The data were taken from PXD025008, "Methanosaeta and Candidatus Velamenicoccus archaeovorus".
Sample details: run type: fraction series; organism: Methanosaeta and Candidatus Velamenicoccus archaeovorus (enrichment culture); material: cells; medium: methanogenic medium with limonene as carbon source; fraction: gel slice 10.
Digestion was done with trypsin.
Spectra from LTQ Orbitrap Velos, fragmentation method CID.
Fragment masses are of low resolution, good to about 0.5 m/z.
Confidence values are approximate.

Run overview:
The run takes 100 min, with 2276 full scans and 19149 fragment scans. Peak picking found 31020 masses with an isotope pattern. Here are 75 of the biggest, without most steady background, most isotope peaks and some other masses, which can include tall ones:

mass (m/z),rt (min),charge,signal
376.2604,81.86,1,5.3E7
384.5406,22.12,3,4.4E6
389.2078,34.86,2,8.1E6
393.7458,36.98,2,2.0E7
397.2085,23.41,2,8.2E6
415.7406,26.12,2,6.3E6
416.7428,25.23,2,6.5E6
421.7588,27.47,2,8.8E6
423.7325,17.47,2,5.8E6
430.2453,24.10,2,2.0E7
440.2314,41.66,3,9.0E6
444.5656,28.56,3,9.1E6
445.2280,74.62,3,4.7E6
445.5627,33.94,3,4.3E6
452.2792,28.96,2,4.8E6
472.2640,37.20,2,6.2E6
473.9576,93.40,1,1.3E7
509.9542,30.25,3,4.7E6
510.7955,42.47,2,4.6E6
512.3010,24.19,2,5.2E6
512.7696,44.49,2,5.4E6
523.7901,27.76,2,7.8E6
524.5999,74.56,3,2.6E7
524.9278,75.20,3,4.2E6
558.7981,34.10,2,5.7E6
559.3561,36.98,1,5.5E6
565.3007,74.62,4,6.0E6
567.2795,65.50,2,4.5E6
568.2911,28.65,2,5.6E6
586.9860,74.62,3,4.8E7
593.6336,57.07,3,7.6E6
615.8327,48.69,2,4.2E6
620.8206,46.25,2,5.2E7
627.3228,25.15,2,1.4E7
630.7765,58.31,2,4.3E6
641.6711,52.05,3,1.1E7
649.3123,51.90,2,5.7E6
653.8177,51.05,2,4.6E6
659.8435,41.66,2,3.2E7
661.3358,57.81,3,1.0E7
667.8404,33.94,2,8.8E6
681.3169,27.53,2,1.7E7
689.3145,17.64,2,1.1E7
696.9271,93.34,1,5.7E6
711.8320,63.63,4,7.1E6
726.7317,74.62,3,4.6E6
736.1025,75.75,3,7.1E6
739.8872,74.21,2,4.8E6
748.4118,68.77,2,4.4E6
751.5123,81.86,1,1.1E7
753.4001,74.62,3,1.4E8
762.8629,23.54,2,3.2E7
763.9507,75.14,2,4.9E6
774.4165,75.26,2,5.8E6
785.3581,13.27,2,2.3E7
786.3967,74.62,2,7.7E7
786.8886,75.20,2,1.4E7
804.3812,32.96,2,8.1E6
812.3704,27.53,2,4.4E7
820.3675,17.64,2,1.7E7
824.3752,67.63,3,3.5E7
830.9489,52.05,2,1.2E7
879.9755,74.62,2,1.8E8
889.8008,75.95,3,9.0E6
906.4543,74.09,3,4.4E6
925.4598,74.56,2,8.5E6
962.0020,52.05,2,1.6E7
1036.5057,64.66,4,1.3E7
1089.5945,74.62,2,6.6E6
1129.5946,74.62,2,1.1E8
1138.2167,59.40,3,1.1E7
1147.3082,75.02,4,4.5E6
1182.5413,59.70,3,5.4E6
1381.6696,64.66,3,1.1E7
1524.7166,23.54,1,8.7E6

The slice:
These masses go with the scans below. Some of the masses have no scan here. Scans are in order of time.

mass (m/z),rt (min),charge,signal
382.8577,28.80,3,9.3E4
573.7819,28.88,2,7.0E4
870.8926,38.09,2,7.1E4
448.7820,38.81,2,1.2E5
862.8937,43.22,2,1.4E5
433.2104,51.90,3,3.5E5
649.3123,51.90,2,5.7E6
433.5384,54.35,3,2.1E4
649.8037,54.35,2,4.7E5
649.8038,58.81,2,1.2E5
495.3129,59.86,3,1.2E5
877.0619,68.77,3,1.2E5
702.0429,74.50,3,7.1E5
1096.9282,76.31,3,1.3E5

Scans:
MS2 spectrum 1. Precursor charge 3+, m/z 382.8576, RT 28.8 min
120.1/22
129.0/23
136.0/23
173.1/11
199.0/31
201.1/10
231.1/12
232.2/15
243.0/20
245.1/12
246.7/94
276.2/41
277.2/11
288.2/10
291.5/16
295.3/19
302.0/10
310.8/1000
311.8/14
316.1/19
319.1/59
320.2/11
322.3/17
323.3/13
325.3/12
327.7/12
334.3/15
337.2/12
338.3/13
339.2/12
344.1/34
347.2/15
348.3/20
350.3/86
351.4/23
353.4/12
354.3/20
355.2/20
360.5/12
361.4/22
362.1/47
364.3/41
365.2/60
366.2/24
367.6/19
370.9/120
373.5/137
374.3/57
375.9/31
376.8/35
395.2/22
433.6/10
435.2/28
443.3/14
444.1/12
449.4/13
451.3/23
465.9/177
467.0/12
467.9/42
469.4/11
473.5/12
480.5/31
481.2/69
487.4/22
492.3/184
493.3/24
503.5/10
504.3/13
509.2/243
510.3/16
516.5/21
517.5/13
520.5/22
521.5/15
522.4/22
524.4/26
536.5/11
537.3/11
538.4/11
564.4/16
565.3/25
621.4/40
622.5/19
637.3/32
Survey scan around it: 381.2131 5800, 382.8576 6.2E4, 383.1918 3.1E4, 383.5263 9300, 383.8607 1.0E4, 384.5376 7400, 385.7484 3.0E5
Ion assignments: y3 395.2 | y4 492.3 | y4++ 246.7 | y5++ 310.8 | y7++ 465.9 | b2-H2O 199.0 | b3-H2O 362.1 | y8++ or b4-H2O 509.2 | imm(F) 120.1 | imm(Y) 136.0 | y4 M+1 493.3
Peptide: ESYFKPYGR
Probability correct: 98%

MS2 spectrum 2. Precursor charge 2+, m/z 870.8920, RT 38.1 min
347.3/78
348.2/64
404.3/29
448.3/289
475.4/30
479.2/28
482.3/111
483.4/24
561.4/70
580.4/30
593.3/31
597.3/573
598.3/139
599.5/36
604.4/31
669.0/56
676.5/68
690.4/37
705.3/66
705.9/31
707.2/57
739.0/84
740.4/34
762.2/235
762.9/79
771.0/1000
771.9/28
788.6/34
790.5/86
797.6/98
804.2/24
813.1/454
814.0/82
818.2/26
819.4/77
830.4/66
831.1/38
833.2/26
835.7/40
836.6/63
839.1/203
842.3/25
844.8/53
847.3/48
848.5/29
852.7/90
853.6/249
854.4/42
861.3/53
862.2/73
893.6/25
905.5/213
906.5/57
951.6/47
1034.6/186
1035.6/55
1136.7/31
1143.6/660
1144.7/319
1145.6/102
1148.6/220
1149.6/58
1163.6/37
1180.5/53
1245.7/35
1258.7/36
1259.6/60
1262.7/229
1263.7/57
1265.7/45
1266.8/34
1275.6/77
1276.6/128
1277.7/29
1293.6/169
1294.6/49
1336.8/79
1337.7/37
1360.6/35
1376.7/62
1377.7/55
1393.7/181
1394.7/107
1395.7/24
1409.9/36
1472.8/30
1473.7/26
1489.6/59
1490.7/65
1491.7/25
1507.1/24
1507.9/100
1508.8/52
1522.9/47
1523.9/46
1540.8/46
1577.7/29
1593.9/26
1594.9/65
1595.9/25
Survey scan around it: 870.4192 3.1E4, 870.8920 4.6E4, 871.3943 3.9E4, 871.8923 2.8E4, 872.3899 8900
Ion assignments: y3 347.3 | y4 448.3 | y5 561.4 | y6 676.5 | y7 790.5 | y8 905.5 | y9 1034.6 | y10 1148.6 | y11 1262.7 | y12 1393.7 | y13 1540.8 | y13++ 771.0 | b4 479.2 | b5 593.3 | b7 836.6 | b8 951.6 | b10 1180.5 | b11 1293.6 | b12 1394.7 | b13 1507.9 | b14 1594.9 | y11-NH3 1245.7 | b6-NH3 690.4 | b7-NH3 819.4 | b11-H2O 1275.6 | b11-NH3 1276.6 | b13-H2O 1489.6 | b13-NH3 1490.7 | b14-NH3 1577.7 | y8 M+1 906.5 | y9 M+1 1035.6 | y10 M+1 1149.6 | y11 M+1 1263.7 | b11-NH3 M+1 1277.7 | b11 M+1 1294.6 | b12 M+1 1395.7 | b13-NH3 M+1 1491.7 | b13 M+1 1508.8 | b14 M+1 1595.9
Peptide: SIM[Oxidation]MNNEDNDITLSK
Probability correct: 80%
Not ruled out: SIMM[Oxidation]NNEDNDITLSK (15%)

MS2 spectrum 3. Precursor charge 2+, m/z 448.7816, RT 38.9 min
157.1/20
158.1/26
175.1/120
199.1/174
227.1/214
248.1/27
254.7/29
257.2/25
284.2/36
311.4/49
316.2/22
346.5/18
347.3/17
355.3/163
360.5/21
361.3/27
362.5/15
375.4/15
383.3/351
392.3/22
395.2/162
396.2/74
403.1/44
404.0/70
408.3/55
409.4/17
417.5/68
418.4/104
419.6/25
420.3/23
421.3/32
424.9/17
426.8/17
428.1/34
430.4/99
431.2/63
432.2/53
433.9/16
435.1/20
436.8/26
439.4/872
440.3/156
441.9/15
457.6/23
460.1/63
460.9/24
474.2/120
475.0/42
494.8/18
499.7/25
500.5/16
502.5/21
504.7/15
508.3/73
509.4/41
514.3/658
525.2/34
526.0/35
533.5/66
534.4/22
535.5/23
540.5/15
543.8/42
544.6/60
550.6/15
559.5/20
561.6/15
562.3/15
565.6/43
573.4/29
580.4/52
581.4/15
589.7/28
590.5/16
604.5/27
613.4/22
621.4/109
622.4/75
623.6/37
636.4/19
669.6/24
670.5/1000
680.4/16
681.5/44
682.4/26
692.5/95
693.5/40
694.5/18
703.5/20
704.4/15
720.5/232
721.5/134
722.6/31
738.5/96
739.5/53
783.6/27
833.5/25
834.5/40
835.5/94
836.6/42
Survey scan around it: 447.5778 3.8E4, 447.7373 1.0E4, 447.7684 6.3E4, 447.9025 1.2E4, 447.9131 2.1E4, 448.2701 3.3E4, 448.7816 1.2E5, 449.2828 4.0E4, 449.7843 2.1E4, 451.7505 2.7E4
Ion assignments: y1 175.1 | y4 514.3 | y5 613.4 | y6 670.5 | y7 783.6 | b2 227.1 | b3 284.2 | b4 383.3 | y1-NH3 158.1 | a2 199.1 | a4 355.3 | precursor-H2O++ 439.4
Peptide: IIGVPLER
Probability correct: 95%

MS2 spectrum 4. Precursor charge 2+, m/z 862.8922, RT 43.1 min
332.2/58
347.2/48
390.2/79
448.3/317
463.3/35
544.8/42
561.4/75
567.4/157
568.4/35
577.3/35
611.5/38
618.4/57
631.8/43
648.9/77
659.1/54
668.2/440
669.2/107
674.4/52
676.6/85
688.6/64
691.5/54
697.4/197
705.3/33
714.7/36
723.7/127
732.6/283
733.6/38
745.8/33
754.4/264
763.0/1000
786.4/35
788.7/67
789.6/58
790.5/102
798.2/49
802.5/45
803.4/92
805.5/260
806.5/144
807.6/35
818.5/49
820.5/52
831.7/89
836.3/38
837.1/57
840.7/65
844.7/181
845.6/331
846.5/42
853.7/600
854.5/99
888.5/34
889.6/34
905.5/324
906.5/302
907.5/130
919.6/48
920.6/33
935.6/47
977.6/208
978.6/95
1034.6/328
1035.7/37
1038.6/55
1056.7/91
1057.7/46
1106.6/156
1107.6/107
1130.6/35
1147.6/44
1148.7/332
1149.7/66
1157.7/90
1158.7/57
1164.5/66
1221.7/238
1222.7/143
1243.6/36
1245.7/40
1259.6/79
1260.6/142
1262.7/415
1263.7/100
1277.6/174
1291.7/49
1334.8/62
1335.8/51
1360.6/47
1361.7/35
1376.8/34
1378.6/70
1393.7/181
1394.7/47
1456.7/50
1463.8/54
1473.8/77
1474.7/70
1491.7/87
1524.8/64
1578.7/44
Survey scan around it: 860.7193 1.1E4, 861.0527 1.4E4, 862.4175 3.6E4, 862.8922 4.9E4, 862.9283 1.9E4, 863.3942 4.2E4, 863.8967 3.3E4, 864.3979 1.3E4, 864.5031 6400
Ion assignments: y3 347.2 | y4 448.3 | y5 561.4 | y6 676.6 | y7 790.5 | y8 905.5 | y9 1034.6 | y10 1148.7 | y11 1262.7 | y12 1393.7 | y12++ 697.4 | y13 1524.8 | y13++ 763.0 | b4 463.3 | b5 577.3 | b6 691.5 | b7 820.5 | b8 935.6 | b10 1164.5 | b11 1277.6 | b12 1378.6 | b13 1491.7 | b14 1578.7 | y8-NH3 888.5 | y10-H2O 1130.6 | y11-NH3 1245.7 | y12-NH3 1376.8 | b6-NH3 674.4 | b7-H2O 802.5 | b7-NH3 803.4 | b10-NH3 1147.6 | b11-H2O 1259.6 | b11-NH3 1260.6 | b12-H2O 1360.6 | b13-H2O 1473.8 | a13 1463.8 | precursor-H2O++ 853.7 | y9 M+1 1035.7 | y10 M+1 1149.7 | y11 M+1 1263.7 | y12 M+1 1394.7
Peptide: SIMMNNEDNDITLSK
Probability correct: 99%

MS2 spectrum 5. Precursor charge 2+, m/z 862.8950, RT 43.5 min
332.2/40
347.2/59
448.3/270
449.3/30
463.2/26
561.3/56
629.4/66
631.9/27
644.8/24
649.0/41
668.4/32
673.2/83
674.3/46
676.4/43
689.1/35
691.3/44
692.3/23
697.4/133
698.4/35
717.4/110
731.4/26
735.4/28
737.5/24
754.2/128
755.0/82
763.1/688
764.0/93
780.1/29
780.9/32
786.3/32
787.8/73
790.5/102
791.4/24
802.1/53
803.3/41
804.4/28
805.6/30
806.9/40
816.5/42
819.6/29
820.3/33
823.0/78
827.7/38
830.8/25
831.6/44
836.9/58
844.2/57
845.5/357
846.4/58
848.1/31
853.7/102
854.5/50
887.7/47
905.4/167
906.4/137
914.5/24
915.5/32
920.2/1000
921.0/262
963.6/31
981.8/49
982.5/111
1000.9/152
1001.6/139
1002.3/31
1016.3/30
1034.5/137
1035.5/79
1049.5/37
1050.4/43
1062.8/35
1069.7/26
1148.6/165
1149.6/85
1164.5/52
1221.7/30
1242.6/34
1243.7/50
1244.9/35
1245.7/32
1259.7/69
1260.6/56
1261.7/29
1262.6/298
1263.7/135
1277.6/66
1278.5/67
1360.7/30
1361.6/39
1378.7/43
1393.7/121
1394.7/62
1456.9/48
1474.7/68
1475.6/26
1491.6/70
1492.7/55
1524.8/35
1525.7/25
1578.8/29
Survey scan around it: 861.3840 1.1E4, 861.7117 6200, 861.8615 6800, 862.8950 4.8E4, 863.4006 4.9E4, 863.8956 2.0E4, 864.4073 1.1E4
The same precursor as scan 4 and at about the same time. The peaks in common include scan 4's y8, y9, y10, y11, y12, y12++, y13 and y13++.
Ion assignments: y3 347.2 | y4 448.3 | y5 561.3 | y6 676.4 | y7 790.5 | y8 905.4 | y9 1034.5 | y10 1148.6 | y11 1262.6 | y12 1393.7 | y12++ 697.4 | y13 1524.8 | y13++ 763.1 | b3 332.2 | b4 463.2 | b6 691.3 | b7 820.3 | b9 1049.5 | b10 1164.5 | b11 1277.6 | b12 1378.7 | b13 1491.6 | b14 1578.8 | b6-H2O 673.2 | b7-NH3 803.3 | b12-NH3 1361.6 | b13-NH3 1474.7 | precursor-H2O++ 853.7 | y4 M+1 449.3 | b6 M+1 692.3 | y7 M+1 791.4 | y9 M+1 1035.5 | y10 M+1 1149.6 | y11 M+1 1263.7 | y12 M+1 1394.7 | b13-NH3 M+1 1475.6 | b13 M+1 1492.7 | y13 M+1 1525.7
Peptide: SIMMNNEDNDITLSK
Probability correct: 99%

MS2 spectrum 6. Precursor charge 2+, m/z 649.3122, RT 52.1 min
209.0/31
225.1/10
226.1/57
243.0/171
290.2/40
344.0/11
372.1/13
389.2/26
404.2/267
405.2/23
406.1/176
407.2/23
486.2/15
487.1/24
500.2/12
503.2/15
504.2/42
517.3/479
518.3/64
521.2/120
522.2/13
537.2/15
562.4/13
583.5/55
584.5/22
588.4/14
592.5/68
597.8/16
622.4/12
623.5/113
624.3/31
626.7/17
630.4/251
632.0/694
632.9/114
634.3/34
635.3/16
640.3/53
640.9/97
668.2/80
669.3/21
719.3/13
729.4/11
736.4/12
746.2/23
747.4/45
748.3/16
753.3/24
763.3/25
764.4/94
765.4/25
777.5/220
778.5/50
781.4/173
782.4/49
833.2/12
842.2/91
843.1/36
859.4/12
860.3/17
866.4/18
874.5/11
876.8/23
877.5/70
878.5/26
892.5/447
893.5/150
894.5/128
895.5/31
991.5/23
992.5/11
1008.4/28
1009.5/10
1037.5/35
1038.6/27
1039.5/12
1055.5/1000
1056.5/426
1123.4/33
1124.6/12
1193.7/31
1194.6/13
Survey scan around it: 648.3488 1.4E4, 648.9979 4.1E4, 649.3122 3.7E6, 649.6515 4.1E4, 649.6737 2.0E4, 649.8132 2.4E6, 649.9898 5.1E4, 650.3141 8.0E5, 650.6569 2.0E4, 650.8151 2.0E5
Ion assignments: y2 290.2 | y3 404.2 | y4 517.3 | y5 630.4 | y6 777.5 | y7 892.5 | y8 1055.5 | y9++ 592.5 | b2 243.0 | b3 406.1 | b4 521.2 | b5 668.2 | b6 781.4 | b7 894.5 | b8 1008.4 | b9 1123.4 | y8-H2O 1037.5 | b2-NH3 226.1 | b3-NH3 389.2 | b4-NH3 504.2 | b6-H2O 763.3 | b6-NH3 764.4 | b7-NH3 877.5 | b8-NH3 991.5 | a6 753.3 | y3 M+1 405.2 | b3 M+1 407.2 | y4 M+1 518.3 | b4 M+1 522.2 | b5 M+1 669.3 | b6-NH3 M+1 765.4 | y6 M+1 778.5 | b6 M+1 782.4 | b7-NH3 M+1 878.5 | y7 M+1 893.5 | b7 M+1 895.5 | b8-NH3 M+1 992.5 | b8 M+1 1009.5 | y8 M+1 1056.5 | b9 M+1 1124.6
Peptide: NQYDFILNDR
Probability correct: 99%

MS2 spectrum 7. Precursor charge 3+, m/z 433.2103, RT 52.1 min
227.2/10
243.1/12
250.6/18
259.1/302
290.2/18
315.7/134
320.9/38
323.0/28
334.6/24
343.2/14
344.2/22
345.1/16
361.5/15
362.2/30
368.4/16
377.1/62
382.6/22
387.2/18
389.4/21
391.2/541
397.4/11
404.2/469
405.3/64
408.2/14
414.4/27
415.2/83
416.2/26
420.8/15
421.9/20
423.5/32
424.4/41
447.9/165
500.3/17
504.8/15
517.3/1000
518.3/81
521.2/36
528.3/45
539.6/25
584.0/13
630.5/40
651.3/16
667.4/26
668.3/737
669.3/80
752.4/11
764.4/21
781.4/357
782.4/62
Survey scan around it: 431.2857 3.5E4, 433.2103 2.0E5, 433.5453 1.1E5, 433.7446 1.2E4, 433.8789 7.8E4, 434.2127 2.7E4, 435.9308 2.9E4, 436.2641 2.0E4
The same neutral mass as scan 6, in a different charge state and at about the same time. Recurring here: that scan's b4, b5, b6, y3 and y4.
Ion assignments: y3 404.2 | y4 517.3 | y4++ 259.1 | y5++ 315.7 | y6++ 389.4 | y8++ 528.3 | b4 521.2 | b5 668.3 | b6 781.4 | b6++ 391.2 | b7++ 447.9 | y3 M+1 405.3 | y4 M+1 518.3 | b5 M+1 669.3 | b6 M+1 782.4
Peptide: NQYDFILNDR
Probability correct: 99%

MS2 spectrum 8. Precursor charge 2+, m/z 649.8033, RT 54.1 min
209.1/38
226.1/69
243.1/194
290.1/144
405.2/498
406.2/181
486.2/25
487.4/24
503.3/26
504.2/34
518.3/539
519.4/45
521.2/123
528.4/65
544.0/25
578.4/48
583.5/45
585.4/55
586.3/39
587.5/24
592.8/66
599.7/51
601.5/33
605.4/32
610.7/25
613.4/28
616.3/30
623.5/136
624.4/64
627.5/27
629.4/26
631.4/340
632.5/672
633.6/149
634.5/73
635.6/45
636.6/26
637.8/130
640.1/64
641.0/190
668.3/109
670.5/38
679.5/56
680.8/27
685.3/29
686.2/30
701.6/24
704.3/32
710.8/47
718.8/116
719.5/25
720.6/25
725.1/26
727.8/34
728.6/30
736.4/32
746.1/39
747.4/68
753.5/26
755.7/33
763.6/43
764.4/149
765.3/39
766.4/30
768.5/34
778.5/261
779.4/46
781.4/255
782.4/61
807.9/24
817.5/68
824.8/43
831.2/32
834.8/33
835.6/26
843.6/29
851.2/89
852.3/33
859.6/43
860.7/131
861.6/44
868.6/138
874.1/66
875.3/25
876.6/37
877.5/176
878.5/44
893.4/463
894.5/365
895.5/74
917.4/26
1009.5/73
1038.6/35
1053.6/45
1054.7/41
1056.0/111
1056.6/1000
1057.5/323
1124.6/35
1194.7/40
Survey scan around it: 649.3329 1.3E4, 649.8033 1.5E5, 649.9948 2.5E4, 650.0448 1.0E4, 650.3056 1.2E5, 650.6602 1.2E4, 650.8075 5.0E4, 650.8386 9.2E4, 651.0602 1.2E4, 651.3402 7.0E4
Relative to scan 6, this peptide measures about 0.98 Da heavier. Shared peaks include that scan's b2, b3, b4, b5, b6 and y2.
Ion assignments: y2 290.1 | y3 405.2 | y4 518.3 | y5 631.4 | y6 778.5 | y7 893.4 | y8 1056.6 | b2 243.1 | b3 406.2 | b4 521.2 | b5 668.3 | b6 781.4 | b8 1009.5 | b9 1124.6 | y5-H2O 613.4 | y8-H2O 1038.6 | b2-NH3 226.1 | b4-H2O 503.3 | b4-NH3 504.2 | b6-NH3 764.4 | b7-NH3 877.5 | precursor-H2O++ 641.0 | y4 M+1 519.4 | b6-NH3 M+1 765.3 | y6 M+1 779.4 | b6 M+1 782.4 | b7-NH3 M+1 878.5 | y8 M+1 1057.5
Peptide: NQYDFILN[Deamidated]DR
Probability correct: 99%

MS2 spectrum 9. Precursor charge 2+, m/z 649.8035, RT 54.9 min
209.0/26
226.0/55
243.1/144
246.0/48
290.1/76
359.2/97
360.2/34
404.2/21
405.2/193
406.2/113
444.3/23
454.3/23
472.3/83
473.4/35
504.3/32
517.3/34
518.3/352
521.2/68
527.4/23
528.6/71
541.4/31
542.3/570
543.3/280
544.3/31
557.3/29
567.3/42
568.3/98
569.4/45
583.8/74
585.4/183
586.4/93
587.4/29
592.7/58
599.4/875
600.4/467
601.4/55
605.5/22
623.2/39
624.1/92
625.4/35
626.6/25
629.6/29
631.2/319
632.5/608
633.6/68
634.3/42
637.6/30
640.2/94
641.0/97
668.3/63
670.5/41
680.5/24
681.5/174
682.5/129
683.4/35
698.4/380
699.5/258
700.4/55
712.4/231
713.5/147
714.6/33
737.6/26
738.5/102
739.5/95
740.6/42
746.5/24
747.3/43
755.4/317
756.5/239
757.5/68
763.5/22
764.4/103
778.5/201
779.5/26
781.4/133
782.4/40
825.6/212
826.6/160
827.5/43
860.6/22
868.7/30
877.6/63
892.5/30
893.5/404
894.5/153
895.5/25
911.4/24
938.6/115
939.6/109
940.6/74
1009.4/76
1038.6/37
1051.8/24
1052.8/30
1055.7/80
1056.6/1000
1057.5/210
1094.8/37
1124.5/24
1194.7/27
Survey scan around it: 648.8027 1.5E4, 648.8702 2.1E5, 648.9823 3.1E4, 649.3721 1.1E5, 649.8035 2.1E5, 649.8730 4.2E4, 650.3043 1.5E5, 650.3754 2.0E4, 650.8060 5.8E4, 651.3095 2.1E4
The same precursor as scan 8. Shared peaks include scan 8's b9, y2, y3, y4, y5, y6, y7 and y8.
Ion assignments: y2 290.1 | y3 405.2 | y4 518.3 | y5 631.2 | y6 778.5 | y7 893.5 | y8 1056.6 | b2 243.1 | b3 406.2 | b4 521.2 | b5 668.3 | b6 781.4 | b7 894.5 | b8 1009.4 | b9 1124.5 | y8-H2O 1038.6 | b4-NH3 504.3 | b6-H2O 763.5 | b6-NH3 764.4 | precursor-H2O++ 641.0 | y6 M+1 779.5 | b6 M+1 782.4 | b7 M+1 895.5 | y8 M+1 1057.5
Peptide: NQYDFILN[Deamidated]DR
Probability correct: 99%

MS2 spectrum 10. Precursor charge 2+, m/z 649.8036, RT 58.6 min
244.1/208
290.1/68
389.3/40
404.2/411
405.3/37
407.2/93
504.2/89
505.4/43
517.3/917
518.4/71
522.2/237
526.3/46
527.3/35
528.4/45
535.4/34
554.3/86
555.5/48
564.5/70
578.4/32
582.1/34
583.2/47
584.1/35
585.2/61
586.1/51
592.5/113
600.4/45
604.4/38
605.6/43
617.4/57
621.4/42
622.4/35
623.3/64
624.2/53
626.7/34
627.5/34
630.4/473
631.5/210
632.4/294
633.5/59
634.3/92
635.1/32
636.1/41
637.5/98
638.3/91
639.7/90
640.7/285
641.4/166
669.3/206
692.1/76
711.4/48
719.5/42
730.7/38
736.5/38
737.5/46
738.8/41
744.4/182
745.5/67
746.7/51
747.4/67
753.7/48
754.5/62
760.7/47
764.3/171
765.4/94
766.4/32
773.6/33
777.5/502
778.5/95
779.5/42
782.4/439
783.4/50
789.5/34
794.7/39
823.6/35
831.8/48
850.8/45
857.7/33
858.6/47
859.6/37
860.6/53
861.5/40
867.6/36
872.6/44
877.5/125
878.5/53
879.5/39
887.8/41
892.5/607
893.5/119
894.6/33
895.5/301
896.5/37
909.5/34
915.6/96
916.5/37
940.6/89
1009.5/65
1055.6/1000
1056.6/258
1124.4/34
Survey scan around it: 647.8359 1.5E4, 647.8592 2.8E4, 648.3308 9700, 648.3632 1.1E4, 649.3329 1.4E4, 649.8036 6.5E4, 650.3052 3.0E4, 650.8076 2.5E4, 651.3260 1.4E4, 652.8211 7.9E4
Compared with scan 6, this peptide measures about 0.98 Da heavier. The peaks in common include scan 6's y2, y3, y4, y5, y6, y7, y8 and y9++.
Ion assignments: y2 290.1 | y3 404.2 | y4 517.3 | y5 630.4 | y6 777.5 | y7 892.5 | y8 1055.6 | y9++ 592.5 | b2 244.1 | b3 407.2 | b4 522.2 | b5 669.3 | b6 782.4 | b7 895.5 | b8 1009.5 | b4-H2O 504.2 | b6-H2O 764.3 | b7-H2O 877.5 | precursor-H2O++ 640.7 | y3 M+1 405.3 | y4 M+1 518.4 | y5 M+1 631.5 | b6-H2O M+1 765.4 | y6 M+1 778.5 | b6 M+1 783.4 | y7 M+1 893.5 | b7 M+1 896.5 | y8 M+1 1056.6
Peptide: N[Deamidated]QYDFILNDR
Probability correct: 90%
Not ruled out: NQ[Deamidated]YDFILNDR (5%)

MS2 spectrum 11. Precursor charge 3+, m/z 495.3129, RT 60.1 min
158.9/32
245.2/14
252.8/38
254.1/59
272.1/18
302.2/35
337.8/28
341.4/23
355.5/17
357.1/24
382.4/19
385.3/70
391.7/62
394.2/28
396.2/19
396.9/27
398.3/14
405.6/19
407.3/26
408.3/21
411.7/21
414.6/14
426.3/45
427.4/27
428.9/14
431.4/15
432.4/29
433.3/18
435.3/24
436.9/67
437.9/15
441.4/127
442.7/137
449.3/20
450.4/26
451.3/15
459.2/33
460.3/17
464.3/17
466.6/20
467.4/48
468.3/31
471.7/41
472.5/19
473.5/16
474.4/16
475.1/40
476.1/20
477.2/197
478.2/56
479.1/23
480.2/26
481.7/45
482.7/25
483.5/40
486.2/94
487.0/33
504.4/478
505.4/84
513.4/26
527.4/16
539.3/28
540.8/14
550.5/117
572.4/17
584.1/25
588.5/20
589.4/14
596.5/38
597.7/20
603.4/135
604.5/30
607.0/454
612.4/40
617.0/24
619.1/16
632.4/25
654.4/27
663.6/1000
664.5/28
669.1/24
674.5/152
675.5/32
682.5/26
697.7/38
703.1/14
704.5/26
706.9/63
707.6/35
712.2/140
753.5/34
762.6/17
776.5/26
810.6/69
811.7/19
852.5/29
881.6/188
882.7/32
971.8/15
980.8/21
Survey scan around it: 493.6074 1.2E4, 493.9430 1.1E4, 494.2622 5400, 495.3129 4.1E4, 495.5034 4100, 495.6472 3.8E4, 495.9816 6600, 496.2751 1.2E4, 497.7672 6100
Ion assignments: y3 407.3 | y4 504.4 | y5 603.4 | y6 674.5 | y9++ 486.2 | y10++ 550.5 | y11++ 607.0 | y12++ 663.6 | y12+++ 442.7 | b4 385.3 | b5 513.4 | b8 810.6 | b9 881.6 | b9++ 441.4 | b10 980.8 | b3-H2O 254.1 | y4 M+1 505.4 | y5 M+1 604.5 | y6 M+1 675.5 | b8 M+1 811.7 | b9 M+1 882.7
Peptide: ASLLKPSLAVPFLK
Probability correct: 99%

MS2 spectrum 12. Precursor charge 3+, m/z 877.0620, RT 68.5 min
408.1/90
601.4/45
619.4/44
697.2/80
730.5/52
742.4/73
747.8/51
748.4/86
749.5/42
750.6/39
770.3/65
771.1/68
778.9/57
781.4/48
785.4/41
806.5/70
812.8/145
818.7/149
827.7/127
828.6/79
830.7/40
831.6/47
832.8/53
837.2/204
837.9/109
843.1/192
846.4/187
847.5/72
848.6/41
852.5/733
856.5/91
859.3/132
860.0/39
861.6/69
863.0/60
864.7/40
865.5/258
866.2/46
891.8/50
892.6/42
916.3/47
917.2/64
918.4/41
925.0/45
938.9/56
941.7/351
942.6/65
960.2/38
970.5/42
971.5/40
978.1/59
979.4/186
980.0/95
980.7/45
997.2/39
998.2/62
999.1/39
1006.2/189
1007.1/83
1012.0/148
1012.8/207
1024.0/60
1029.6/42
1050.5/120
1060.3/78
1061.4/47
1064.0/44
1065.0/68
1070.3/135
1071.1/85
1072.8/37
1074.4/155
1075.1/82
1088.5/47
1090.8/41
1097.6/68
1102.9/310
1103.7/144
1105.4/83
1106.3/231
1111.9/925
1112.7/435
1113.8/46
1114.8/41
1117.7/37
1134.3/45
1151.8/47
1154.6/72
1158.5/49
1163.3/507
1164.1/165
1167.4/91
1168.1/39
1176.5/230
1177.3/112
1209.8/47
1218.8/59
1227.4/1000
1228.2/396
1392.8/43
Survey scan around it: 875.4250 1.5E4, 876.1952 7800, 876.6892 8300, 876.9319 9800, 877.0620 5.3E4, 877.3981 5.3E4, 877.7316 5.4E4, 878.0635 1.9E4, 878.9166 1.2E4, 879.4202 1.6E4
Ion assignments: y7 748.4 | y15++ 856.5 | y16++ 925.0 | y19++ 1111.9 | y20++ 1176.5 | b3 408.1 | b6 781.4 | b11++ 697.2 | b13++ 827.7 | b15++ 941.7 | b17++ 1070.3 | b18++ 1105.4 | b19++ 1163.3 | b20++ 1227.4 | b21+++ 852.5 | b20+++ or b13-H2O++ 818.7 | b16++ or y17++ 1006.2 | y7 M+1 749.5
Peptide: DYEPLYHPDYVFDQVEQADKTG
Probability correct: 99%

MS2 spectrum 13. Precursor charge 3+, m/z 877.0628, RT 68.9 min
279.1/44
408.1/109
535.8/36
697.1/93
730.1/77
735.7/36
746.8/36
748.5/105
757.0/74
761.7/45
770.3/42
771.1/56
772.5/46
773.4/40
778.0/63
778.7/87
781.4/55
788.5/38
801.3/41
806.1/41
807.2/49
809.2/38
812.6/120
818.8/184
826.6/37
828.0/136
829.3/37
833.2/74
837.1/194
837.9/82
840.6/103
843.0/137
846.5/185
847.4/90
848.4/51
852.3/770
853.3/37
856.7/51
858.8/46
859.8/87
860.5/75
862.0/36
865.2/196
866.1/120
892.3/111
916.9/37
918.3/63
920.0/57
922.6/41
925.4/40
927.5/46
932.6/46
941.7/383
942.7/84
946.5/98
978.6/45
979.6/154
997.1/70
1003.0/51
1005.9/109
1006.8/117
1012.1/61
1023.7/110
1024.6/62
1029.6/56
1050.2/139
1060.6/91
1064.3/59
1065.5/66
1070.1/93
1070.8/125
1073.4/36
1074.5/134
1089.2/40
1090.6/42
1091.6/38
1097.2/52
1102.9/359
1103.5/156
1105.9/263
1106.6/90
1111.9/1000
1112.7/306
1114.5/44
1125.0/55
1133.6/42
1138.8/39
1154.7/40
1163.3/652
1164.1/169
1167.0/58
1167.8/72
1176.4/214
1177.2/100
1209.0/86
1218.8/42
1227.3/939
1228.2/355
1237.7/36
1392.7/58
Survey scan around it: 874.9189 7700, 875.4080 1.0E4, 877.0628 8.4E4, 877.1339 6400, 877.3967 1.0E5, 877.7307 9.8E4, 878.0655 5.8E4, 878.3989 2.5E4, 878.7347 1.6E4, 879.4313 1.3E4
The same precursor as scan 12 and at about the same time. Shared peaks include scan 12's b17++, b18++, b19++, b20++, b21+++, y7, y19++ and y20++.
Ion assignments: y7 748.5 | y10 1090.6 | y11 1237.7 | y17++ 1006.8 | y19++ 1111.9 | y20++ 1176.4 | b2 279.1 | b3 408.1 | b6 781.4 | b7 918.3 | b11 1392.7 | b11++ 697.1 | b12++ 770.3 | b13++ 828.0 | b14++ 892.3 | b15++ 941.7 | b16++ 1005.9 | b17++ 1070.1 | b18++ 1105.9 | b19++ 1163.3 | b20++ 1227.3 | b21+++ 852.3 | b13-H2O++ or b20+++ 818.8
Peptide: DYEPLYHPDYVFDQVEQADKTG
Probability correct: 99%

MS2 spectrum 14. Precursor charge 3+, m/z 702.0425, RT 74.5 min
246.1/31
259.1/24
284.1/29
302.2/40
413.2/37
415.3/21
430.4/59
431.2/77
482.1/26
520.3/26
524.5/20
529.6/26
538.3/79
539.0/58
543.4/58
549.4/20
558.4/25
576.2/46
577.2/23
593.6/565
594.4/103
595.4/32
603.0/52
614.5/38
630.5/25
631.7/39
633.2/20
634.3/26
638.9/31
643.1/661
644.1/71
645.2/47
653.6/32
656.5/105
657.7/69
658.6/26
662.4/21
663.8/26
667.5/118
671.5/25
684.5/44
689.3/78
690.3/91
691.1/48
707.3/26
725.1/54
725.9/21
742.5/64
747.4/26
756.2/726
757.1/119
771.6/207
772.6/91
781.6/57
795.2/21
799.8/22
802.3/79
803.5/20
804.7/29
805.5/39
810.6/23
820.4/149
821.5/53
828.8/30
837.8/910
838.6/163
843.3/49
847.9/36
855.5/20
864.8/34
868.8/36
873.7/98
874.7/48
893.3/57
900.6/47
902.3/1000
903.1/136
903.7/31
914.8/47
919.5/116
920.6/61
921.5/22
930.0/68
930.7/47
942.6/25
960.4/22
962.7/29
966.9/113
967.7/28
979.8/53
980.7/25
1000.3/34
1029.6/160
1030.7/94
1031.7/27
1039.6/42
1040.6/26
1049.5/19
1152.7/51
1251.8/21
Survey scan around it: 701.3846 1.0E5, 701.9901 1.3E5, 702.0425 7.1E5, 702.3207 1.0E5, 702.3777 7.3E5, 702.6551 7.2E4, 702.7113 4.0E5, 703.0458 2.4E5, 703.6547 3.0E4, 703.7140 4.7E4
Ion assignments: y2 246.1 | y4 430.4 | y5 543.4 | y6 656.5 | y7 771.6 | y8 900.6 | y9 1029.6 | y10++ 593.6 | y11++ 643.1 | y13++ 756.2 | y15++ 902.3 | y16++ 966.9 | b3 302.2 | b4 431.2 | b6 707.3 | b7 820.4 | b8 919.5 | b9++ 538.3 | b11++ 667.5 | b15++ 873.7 | b16++ 930.0 | b5-H2O 576.2 | b6-H2O 689.3 | b6-NH3 or y12-H2O++ 690.3 | y14++ or b14++ 837.8 | b5-H2O M+1 577.2 | y7 M+1 772.6 | b7 M+1 821.5 | b8 M+1 920.6 | y9 M+1 1030.7
Peptide: DGEEYLIVREEDILAIVK
Probability correct: 99%

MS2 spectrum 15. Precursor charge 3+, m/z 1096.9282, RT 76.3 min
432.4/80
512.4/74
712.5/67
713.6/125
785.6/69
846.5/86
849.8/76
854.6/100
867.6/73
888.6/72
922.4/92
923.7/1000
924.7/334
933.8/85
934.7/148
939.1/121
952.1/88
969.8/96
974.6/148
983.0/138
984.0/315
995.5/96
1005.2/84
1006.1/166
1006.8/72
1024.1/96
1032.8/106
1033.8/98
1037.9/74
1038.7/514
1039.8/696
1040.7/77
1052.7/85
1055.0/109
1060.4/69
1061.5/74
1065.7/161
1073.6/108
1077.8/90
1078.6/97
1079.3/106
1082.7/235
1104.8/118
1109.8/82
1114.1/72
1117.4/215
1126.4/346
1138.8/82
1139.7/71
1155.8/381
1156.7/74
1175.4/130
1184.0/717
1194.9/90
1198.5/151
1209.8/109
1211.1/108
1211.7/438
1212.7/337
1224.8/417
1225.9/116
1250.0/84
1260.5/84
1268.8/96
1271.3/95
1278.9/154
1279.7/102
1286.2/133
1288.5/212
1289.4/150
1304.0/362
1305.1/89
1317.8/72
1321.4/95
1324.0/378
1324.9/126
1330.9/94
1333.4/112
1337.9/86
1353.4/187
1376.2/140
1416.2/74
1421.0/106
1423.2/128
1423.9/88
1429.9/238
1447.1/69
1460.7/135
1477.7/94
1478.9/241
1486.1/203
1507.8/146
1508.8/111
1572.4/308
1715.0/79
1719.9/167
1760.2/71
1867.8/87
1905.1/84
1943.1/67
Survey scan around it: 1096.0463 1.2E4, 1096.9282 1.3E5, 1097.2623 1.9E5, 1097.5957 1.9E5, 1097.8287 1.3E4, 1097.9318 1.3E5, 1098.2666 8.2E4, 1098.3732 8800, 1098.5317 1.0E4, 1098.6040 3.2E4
Ion assignments: y4 432.4 | y7 713.6 | y9 923.7 | y10 1038.7 | y11 1109.8 | y12 1224.8 | y13 1324.0 | y15++ 785.6 | y16++ 849.8 | y20++ 1039.8 | y24++ 1268.8 | y26++ 1376.2 | b7 867.6 | b9 1082.7 | b13 1478.9 | b15 1719.9 | b20++ 1126.4 | b21++ 1184.0 | b27++ 1486.1 | b9-NH3 1065.7 | b17-H2O++ 974.6 | b20-H2O++ 1117.4 | b10 or y23++ 1211.7 | y9 M+1 924.7 | y12 M+1 1225.9 | y13 M+1 1324.9
Peptide: YVYILTNTNEPGILQFVVDADPLPAIITAK
Probability correct: 99%

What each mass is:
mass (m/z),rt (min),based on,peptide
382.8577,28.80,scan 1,ESYFKPYGR
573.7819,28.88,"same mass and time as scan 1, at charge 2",ESYFKPYGR
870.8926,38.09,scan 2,SIM[Oxidation]MNNEDNDITLSK (site uncertain)
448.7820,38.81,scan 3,IIGVPLER
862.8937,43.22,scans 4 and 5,SIMMNNEDNDITLSK
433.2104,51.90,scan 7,NQYDFILNDR
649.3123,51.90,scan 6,NQYDFILNDR
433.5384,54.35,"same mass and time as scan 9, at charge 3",NQYDFILN[Deamidated]DR
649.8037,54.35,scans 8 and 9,NQYDFILN[Deamidated]DR
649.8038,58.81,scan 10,N[Deamidated]QYDFILNDR (site uncertain)
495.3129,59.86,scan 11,ASLLKPSLAVPFLK
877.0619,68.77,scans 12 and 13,DYEPLYHPDYVFDQVEQADKTG
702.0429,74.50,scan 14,DGEEYLIVREEDILAIVK
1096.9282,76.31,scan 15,YVYILTNTNEPGILQFVVDADPLPAIITAK